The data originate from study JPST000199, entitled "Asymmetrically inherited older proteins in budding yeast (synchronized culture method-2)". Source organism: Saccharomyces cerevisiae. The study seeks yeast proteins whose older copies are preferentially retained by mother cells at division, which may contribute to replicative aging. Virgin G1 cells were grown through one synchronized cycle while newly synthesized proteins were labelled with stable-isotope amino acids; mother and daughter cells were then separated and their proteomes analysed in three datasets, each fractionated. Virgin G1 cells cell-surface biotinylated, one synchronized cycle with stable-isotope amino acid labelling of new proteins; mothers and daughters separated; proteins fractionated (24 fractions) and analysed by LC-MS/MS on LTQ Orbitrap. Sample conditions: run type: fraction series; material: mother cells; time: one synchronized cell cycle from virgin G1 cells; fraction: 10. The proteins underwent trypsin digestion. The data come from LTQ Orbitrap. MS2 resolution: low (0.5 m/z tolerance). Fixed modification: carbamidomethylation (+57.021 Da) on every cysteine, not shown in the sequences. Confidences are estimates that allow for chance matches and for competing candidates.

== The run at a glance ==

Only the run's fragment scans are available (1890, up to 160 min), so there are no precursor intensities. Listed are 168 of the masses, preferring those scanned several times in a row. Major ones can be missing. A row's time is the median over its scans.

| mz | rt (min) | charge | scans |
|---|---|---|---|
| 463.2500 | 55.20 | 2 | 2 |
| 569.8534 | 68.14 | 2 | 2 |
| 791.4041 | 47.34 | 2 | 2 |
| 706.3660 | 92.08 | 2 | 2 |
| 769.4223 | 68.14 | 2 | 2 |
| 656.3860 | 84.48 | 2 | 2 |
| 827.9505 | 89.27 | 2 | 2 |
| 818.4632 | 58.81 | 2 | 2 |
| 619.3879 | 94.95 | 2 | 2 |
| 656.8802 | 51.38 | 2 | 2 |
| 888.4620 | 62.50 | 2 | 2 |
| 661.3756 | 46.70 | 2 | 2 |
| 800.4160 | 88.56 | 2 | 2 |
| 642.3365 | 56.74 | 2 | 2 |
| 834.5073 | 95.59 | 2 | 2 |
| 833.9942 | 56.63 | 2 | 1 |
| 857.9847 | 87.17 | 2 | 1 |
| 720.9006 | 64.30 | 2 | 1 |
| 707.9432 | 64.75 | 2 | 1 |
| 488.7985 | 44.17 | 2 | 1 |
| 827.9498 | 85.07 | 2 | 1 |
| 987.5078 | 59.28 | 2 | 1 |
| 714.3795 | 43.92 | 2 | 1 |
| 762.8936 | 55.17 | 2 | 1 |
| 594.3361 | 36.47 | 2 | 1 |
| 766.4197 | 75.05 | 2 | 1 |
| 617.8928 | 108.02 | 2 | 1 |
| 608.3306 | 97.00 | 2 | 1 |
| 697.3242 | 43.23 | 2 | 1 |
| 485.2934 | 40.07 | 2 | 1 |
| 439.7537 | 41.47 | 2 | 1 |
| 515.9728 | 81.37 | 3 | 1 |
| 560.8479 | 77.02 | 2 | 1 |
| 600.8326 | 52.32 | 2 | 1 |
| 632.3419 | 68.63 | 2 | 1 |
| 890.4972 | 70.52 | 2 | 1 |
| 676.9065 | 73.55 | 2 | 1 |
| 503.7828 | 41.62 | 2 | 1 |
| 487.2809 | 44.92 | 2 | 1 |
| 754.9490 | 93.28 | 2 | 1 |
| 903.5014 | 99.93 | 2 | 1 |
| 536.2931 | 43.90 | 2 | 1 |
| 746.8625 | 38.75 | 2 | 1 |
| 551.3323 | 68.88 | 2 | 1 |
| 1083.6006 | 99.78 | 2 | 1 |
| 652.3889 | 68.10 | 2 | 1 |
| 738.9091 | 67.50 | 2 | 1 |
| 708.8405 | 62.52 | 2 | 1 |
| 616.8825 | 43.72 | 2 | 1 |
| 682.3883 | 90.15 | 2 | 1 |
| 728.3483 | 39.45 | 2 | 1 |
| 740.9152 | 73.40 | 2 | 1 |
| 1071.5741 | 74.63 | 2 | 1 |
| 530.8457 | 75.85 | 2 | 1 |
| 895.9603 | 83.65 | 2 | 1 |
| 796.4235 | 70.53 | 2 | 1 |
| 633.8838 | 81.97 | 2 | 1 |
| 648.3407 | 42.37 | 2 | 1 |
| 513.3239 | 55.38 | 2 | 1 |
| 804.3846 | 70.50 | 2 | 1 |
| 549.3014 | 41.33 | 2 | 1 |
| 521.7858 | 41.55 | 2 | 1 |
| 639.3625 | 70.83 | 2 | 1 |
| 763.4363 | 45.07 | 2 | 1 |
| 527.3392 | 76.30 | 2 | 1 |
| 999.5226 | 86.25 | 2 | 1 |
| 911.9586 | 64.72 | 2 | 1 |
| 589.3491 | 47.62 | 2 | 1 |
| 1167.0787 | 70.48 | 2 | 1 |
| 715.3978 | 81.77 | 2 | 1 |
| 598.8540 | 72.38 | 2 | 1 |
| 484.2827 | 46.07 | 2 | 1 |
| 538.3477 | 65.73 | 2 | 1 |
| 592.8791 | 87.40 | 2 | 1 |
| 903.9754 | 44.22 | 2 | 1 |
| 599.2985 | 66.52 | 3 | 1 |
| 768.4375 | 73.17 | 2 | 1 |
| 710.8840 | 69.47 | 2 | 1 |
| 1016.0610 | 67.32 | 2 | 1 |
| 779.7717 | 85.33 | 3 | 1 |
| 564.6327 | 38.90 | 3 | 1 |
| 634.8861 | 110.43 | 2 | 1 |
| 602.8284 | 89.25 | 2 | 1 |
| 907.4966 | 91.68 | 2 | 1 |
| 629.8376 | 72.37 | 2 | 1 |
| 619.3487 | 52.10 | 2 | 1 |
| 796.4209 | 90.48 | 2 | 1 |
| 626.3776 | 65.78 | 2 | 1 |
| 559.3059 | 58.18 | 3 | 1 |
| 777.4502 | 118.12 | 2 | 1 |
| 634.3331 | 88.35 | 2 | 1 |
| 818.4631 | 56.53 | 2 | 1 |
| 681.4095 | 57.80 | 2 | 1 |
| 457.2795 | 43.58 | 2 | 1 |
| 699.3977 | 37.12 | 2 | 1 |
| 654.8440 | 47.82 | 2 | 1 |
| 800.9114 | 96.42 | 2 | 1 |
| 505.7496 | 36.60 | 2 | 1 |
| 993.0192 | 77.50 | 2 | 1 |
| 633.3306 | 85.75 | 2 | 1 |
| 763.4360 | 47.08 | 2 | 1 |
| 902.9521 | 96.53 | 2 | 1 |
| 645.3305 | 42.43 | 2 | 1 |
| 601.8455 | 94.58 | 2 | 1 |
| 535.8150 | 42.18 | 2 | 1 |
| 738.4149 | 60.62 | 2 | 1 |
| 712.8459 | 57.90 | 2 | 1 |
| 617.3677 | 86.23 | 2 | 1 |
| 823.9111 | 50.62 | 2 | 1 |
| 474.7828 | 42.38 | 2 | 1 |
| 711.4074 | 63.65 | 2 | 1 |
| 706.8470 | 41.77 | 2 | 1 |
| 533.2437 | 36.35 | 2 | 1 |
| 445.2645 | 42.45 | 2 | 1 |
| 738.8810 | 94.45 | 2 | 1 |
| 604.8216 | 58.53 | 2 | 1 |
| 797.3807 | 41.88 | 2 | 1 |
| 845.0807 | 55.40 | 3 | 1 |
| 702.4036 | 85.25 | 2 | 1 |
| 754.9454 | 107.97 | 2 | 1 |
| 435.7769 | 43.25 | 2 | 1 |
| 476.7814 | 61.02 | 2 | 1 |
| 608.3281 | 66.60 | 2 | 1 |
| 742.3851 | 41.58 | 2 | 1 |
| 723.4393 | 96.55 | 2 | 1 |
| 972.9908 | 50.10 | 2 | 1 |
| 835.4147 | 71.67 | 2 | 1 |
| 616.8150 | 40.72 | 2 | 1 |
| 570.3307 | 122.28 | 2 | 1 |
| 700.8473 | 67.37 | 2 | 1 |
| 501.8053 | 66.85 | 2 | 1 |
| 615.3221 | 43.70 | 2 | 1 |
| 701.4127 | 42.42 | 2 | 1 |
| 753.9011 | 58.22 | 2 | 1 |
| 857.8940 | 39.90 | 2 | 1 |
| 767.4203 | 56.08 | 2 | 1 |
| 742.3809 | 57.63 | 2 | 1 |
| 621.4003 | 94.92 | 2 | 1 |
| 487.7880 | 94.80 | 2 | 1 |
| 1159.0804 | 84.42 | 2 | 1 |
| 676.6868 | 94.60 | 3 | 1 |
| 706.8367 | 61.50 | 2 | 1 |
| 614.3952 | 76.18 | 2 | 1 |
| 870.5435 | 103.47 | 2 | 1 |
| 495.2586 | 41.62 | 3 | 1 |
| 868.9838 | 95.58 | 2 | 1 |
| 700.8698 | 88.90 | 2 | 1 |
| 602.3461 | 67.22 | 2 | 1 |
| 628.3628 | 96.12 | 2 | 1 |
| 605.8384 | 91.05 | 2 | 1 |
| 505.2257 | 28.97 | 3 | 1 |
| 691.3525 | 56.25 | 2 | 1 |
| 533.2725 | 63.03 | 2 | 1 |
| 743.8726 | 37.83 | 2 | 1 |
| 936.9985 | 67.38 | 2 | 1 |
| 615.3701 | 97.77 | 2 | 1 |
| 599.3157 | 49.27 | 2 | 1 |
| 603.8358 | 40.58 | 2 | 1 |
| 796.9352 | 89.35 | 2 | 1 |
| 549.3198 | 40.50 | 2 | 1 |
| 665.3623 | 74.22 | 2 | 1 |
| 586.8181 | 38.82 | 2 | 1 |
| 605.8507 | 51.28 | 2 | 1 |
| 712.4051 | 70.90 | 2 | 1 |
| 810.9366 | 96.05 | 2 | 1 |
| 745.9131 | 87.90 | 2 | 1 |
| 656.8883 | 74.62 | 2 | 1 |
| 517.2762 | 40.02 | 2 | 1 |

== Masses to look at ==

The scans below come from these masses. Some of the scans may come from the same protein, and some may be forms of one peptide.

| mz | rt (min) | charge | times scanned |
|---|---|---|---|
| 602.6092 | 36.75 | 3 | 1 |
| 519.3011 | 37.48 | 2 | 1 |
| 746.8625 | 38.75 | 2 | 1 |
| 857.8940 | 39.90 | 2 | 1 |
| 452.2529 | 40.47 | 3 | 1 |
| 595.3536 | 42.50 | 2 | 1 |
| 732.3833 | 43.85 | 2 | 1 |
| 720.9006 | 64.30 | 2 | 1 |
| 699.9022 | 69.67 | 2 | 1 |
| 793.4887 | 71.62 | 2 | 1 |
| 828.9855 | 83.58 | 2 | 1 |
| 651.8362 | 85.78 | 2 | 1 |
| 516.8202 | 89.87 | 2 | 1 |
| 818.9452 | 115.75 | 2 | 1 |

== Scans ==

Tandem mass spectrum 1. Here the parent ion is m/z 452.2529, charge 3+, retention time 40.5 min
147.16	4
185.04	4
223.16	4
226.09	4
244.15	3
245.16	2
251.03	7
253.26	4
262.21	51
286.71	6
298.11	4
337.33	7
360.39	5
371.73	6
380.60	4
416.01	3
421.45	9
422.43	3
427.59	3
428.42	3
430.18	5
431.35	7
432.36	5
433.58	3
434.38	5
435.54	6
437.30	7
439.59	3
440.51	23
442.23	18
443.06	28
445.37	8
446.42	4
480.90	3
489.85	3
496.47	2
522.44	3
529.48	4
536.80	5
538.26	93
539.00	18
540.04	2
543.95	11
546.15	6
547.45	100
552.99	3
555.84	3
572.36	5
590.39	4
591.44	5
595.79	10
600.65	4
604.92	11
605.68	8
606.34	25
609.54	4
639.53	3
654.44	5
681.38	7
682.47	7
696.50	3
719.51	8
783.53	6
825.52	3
Leading candidate: HIAIHTSVLDDK(+6) (75%)
From: Importin subunit beta-3 (PSE1, P32337), if the peptide is right
Fragment matches: 421.45 = b8-H2O(2+), 496.47 = y4, 572.36 = b5, 682.47 = y6, 783.53 = y7

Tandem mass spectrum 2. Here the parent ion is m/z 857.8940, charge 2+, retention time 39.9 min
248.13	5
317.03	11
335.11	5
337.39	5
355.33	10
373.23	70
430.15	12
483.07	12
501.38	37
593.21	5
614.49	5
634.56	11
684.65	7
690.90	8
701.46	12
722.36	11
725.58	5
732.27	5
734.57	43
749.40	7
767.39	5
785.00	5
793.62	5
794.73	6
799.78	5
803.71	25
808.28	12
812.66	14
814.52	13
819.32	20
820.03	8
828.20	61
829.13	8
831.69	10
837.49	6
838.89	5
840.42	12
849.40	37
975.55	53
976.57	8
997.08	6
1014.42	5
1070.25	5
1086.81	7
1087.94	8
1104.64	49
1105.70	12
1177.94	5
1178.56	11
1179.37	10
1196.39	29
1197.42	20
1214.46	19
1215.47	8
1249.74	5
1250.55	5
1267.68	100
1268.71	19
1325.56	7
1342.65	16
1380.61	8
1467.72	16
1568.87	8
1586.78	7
Leading candidate: SCSIYENCSIKPEK (99%)
From: Nucleoporin NUP100/NSP100 (NUP100, Q02629)
Fragment matches: 248.13 = b2, 317.03 = b3-H2O, 335.11 = b3, 355.33 = y3-H2O, 373.23 = y3, 430.15 = b4-H2O, 501.38 = y4, 593.21 = b5-H2O, 614.49 = y5, 634.56 = y10(2+), 690.90 = y11(2+), 701.46 = y6, 722.36 = b6-H2O, 725.58 = y12-H2O(2+), 734.57 = y12(2+), 785.00 = b13(2+), 814.52 = y13(2+), 837.49 = b7-NH3, 975.55 = y8, 976.57 = y8 isotope, 1014.42 = b8, 1104.64 = y9, 1105.70 = y9 isotope, 1214.46 = b10, 1215.47 = b10 isotope, 1249.74 = y10-H2O, 1250.55 = y10-NH3, 1267.68 = y10, 1268.71 = y10 isotope, 1325.56 = b11-NH3, 1342.65 = b11, 1380.61 = y11, 1467.72 = y12, 1568.87 = b13

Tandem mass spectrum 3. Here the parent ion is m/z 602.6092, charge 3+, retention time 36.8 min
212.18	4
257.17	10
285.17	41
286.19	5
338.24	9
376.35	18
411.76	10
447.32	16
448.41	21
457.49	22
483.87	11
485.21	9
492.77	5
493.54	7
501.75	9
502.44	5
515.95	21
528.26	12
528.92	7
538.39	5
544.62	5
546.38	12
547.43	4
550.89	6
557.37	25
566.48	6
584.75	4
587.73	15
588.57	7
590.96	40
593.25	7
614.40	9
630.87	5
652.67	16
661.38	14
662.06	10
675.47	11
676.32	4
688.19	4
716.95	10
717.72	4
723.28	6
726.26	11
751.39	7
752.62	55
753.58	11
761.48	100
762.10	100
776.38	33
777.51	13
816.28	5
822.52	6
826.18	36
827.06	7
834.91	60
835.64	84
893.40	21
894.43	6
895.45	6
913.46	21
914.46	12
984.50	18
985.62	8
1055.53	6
Leading candidate: HFAEEHAAHTENAWR (99%)
From: DNA-binding protein RAP1 (RAP1, P11938)
Fragment matches: 257.17 = a2, 285.17 = b2, 338.24 = b3-H2O or y5(2+), 376.35 = b6(2+), 411.76 = b7(2+), 447.32 = b8(2+), 448.41 = y7-H2O(2+), 457.49 = y7(2+), 483.87 = y8-H2O(2+), 485.21 = b4, 492.77 = y8(2+), 515.95 = b9(2+), 528.26 = y9(2+) or y4-H2O, 546.38 = y4, 547.43 = y4 isotope, 557.37 = b10-H2O(2+) or y14(3+), 566.48 = b10(2+), 614.40 = b5, 630.87 = b11(2+), 661.38 = y11(2+), 675.47 = y5, 676.32 = y5 isotope, 716.95 = y12-H2O(2+), 726.26 = y12(2+), 751.39 = b6, 761.48 = y13(2+), 776.38 = y6, 777.51 = y6 isotope, 822.52 = b7, 834.91 = y14(2+), 893.40 = b8, 894.43 = b8 isotope, 913.46 = y7, 914.46 = y7 isotope, 984.50 = y8, 985.62 = y8 isotope, 1055.53 = y9

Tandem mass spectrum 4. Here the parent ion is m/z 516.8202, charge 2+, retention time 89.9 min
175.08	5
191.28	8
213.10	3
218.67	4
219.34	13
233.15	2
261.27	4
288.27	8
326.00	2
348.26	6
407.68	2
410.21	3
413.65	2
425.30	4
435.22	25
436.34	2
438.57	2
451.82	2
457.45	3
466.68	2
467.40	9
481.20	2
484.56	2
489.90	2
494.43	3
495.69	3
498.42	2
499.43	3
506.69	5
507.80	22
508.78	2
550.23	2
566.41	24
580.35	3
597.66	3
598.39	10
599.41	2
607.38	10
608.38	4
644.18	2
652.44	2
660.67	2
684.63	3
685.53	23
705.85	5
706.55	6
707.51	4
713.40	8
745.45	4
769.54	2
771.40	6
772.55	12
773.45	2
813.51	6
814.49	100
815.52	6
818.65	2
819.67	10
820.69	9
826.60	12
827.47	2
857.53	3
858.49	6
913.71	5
Leading candidate: VLLVGDFIR isolated at M+1 (90%)
Fragment matches: 175.08 = y1, 213.10 = b2, 288.27 = y2, 425.30 = b4, 435.22 = y3, 436.34 = y3 isotope, 607.38 = y5, 608.38 = y5 isotope, 706.55 = y6, 819.67 = y7, 857.53 = b8

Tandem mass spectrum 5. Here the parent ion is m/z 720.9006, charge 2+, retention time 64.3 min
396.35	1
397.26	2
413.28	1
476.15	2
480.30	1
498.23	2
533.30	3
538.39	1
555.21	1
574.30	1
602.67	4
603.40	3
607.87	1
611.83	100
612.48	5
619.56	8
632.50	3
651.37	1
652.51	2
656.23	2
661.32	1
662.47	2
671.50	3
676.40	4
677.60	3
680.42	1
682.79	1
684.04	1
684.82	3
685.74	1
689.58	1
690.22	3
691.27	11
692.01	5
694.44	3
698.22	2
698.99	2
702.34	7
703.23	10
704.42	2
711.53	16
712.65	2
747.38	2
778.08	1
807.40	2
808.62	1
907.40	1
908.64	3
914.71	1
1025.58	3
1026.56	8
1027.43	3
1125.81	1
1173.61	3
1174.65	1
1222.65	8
Leading candidate: unidentified

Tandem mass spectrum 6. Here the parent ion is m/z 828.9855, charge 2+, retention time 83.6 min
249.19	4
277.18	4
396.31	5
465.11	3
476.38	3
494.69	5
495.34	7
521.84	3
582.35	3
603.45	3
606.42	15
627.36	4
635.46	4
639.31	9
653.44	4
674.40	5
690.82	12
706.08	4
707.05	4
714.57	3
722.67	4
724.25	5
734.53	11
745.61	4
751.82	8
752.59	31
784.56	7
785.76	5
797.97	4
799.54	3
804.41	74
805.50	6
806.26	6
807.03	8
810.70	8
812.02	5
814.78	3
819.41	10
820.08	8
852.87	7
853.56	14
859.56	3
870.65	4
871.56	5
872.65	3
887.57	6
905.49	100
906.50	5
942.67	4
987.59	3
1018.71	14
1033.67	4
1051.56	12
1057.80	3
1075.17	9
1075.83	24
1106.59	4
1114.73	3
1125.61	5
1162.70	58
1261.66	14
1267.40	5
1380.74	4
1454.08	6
Leading candidate: unknown

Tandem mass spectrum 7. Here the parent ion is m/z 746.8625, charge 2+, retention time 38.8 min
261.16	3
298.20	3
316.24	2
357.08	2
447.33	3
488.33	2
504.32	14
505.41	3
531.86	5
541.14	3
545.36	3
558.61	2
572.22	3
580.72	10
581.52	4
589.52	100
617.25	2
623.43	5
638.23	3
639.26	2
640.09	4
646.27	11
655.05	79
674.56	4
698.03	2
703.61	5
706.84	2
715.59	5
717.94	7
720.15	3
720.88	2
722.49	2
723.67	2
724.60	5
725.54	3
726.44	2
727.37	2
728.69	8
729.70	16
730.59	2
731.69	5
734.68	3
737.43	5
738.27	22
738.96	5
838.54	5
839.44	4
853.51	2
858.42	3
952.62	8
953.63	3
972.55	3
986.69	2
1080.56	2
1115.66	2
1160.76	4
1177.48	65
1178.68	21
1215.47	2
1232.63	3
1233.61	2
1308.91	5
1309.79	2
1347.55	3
Leading candidate: SPMPQNNTLGGENK(+6) (99%)
From: Bud neck protein 5 (BNI5, P53890)
Fragment matches: 298.20 = b3-H2O, 316.24 = b3, 580.72 = y11-H2O(2+), 589.52 = y11(2+), 623.43 = y6, 638.23 = b6-NH3, 646.27 = y12-H2O(2+) or y12-NH3(2+), 655.05 = y12(2+), 703.61 = y13(2+), 724.60 = y7, 738.27 = prec-H2O(2+), 838.54 = y8, 853.51 = b8-NH3, 952.62 = y9, 953.63 = y9 isotope, 1177.48 = y11, 1178.68 = y11 isotope

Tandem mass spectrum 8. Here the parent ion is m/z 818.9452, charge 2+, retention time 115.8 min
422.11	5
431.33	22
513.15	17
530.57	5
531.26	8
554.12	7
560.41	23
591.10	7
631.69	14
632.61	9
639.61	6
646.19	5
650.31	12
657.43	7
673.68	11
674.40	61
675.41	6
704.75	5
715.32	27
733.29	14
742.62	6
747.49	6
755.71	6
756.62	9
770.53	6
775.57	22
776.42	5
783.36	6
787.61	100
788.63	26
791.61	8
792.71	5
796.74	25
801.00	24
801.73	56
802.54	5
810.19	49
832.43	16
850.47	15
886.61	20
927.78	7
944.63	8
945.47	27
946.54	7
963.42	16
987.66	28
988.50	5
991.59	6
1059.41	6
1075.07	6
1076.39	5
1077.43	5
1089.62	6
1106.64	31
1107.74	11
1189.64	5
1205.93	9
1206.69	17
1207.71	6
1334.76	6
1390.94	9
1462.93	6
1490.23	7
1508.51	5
Leading candidate: M(ox)VHFIFIALRSMR (25%)
Fragment matches: 513.15 = b4-H2O, 554.12 = y9(2+), 715.32 = y6-H2O, 733.29 = y6, 791.61 = b6, 792.71 = b6 isotope, 810.19 = prec-H2O(2+), 886.61 = b7-H2O, 1089.62 = y9-NH3, 1106.64 = y9, 1107.74 = y9 isotope, 1390.94 = y11, 1462.93 = b12

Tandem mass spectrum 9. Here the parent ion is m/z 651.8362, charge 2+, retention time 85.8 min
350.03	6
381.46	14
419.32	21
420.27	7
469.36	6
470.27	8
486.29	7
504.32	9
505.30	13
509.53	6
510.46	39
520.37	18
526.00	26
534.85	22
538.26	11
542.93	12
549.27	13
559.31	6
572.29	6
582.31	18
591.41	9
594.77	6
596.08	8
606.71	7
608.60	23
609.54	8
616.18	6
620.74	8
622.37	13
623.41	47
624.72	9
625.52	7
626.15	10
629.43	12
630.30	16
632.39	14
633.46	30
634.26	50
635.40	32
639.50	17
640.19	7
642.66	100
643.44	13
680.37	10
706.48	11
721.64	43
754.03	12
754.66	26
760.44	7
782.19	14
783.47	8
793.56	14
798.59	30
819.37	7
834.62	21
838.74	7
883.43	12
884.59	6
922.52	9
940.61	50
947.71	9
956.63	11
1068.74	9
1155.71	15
Leading candidate: FSQWMIESLR(+6) (99%)
From: SWI5-dependent HO expression protein 2 (SHE2, P36068)
Fragment matches: 381.46 = y3, 510.46 = y4, 549.27 = b4, 623.41 = y5, 642.66 = prec-H2O(2+), 680.37 = b5, 754.66 = y6, 793.56 = b6, 922.52 = b7, 940.61 = y7, 1068.74 = y8, 1155.71 = y9

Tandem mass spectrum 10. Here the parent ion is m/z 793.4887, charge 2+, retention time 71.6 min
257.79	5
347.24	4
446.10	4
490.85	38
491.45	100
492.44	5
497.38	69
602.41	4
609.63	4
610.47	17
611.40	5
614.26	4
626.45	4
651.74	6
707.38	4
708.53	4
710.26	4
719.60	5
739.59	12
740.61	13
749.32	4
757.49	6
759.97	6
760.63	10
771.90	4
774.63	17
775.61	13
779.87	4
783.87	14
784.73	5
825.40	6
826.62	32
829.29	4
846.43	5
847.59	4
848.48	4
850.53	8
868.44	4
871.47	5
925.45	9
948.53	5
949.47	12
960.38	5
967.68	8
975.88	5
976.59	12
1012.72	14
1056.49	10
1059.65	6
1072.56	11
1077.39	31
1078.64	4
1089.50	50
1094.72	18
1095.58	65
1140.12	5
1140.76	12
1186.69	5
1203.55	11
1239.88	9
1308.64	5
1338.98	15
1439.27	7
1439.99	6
Leading candidate: none found

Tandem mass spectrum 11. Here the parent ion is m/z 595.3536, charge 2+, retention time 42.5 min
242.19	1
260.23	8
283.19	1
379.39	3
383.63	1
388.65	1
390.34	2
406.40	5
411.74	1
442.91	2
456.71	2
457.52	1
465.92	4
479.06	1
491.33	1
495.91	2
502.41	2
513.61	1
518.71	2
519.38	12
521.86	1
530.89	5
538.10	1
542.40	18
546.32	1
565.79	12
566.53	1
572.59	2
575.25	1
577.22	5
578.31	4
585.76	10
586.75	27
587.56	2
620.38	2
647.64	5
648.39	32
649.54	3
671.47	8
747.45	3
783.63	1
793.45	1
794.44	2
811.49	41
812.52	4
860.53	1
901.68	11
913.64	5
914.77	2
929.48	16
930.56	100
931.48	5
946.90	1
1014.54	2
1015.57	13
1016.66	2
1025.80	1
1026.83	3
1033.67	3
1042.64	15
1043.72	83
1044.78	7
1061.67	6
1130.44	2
Leading candidate: R(+6)LNEEYLIK(+6) (95%)
From: Acetyl-CoA carboxylase (ACC1, Q00955)
Fragment matches: 260.23 = b4(2+), 379.39 = y3, 406.40 = b6(2+), 519.38 = b4, 542.40 = y4, 620.38 = a5, 648.39 = b5, 649.54 = b5 isotope, 671.47 = y5, 811.49 = b6, 812.52 = b6 isotope

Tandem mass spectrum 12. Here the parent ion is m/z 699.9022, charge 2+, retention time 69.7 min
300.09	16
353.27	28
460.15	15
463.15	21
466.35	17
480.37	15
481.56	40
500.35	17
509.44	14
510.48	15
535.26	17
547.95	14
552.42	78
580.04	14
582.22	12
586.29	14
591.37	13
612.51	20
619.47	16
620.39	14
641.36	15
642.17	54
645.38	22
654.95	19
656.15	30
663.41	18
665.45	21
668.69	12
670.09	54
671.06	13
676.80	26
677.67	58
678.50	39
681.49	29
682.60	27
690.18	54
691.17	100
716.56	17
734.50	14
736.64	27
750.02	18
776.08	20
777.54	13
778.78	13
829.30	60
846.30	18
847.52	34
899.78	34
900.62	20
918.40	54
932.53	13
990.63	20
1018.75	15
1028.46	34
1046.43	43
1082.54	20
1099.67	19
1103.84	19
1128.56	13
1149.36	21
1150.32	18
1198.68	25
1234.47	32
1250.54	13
Leading candidate: TVVAEYAIAQSLK(+6) (99%)
From: ATP-dependent RNA helicase DOB1 (MTR4, P47047)
Fragment matches: 300.09 = b3, 353.27 = y3 or b4-H2O, 481.56 = y4, 500.35 = b5, 535.26 = y5-NH3, 552.42 = y5, 645.38 = b6-H2O, 663.41 = b6, 665.45 = y6, 691.17 = prec-H2O(2+), 734.50 = b7, 736.64 = y7, 847.52 = b8, 899.78 = y8, 900.62 = y8 isotope, 918.40 = b9, 1028.46 = y9, 1046.43 = b10, 1099.67 = y10, 1198.68 = y11

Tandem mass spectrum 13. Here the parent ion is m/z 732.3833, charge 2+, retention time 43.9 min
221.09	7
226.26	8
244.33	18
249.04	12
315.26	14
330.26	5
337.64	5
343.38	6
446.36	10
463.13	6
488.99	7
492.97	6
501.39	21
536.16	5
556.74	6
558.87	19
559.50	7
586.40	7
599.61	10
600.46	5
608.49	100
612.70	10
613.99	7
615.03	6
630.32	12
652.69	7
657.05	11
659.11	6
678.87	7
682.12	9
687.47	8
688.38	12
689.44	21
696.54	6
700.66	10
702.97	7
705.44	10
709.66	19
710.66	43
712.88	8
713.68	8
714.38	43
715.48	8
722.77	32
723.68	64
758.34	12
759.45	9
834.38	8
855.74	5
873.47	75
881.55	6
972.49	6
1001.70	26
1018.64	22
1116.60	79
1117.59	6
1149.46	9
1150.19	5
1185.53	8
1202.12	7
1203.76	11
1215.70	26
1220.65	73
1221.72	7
Leading candidate: TFVDKNEAIMAPK (99%)
From: ERAD-associated E3 ubiquitin-protein ligase component HRD3 (HRD3, Q05787)
Fragment matches: 221.09 = a2, 226.26 = y2-H2O, 244.33 = y2, 249.04 = b2, 315.26 = y3, 330.26 = b3-H2O, 446.36 = y4, 463.13 = b4, 501.39 = y9(2+), 558.87 = y10(2+), 559.50 = y5, 599.61 = y11-H2O(2+), 608.49 = y11(2+), 630.32 = y6, 682.12 = y12(2+), 687.47 = b6-H2O, 688.38 = b6-NH3, 705.44 = b6, 723.68 = prec-H2O(2+), 834.38 = b7, 873.47 = y8, 1001.70 = y9, 1018.64 = b9, 1116.60 = y10, 1117.59 = y10 isotope, 1149.46 = b10, 1203.76 = b11-NH3, 1215.70 = y11, 1220.65 = b11, 1221.72 = b11 isotope

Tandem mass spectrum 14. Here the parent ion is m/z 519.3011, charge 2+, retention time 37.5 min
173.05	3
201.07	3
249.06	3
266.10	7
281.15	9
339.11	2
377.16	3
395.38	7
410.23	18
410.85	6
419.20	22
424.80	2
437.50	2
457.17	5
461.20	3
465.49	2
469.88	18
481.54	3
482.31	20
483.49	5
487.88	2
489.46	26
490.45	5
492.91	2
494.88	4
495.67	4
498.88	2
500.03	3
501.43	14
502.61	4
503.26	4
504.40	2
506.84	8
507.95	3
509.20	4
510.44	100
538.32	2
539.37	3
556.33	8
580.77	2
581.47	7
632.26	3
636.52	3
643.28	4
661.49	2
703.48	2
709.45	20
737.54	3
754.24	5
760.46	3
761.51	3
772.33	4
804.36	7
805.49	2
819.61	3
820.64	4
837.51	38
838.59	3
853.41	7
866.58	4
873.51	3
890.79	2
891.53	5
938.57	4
Leading candidate: VTQQVSELK(+6) (99%)
From: Tryptophan--tRNA ligase, cytoplasmic (WRS1, Q12109)
Fragment matches: 173.05 = a2, 201.07 = b2, 266.10 = y2, 395.38 = y3, 410.23 = y7-H2O(2+), 419.20 = y7(2+), 457.17 = b4, 469.88 = y8(2+), 482.31 = y4, 483.49 = y4 isotope, 510.44 = prec-H2O(2+), 538.32 = b5-H2O, 539.37 = b5-NH3, 556.33 = b5, 581.47 = y5, 643.28 = b6, 709.45 = y6, 772.33 = b7, 837.51 = y7, 838.59 = y7 isotope, 938.57 = y8

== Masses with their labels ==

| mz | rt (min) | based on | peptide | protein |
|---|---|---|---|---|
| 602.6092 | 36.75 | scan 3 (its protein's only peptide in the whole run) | HFAEEHAAHTENAWR | RAP1 (rests on one peptide) |
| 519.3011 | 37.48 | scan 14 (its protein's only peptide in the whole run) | VTQQVSELK(+6) | WRS1 (rests on one peptide) |
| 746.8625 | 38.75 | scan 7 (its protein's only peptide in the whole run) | SPMPQNNTLGGENK(+6) | BNI5 (rests on one peptide) |
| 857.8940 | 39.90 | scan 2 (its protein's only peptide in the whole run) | SCSIYENCSIKPEK | NUP100 (rests on one peptide) |
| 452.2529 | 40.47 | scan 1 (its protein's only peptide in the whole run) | HIAIHTSVLDDK(+6) (uncertain) | PSE1, if the peptide is right (rests on one peptide) |
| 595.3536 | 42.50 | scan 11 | R(+6)LNEEYLIK(+6) | ACC1 |
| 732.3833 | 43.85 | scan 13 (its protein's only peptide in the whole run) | TFVDKNEAIMAPK | HRD3 (rests on one peptide) |
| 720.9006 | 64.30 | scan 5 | unlabelled | - |
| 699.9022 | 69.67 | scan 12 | TVVAEYAIAQSLK(+6) | MTR4 |
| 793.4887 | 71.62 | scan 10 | unlabelled | - |
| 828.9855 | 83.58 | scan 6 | unlabelled | - |
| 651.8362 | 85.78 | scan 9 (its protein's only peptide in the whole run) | FSQWMIESLR(+6) | SHE2 (rests on one peptide) |
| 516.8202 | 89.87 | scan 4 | VLLVGDFIR isolated at M+1 | - |
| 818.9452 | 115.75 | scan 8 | M(ox)VHFIFIALRSMR (only a guess) | - |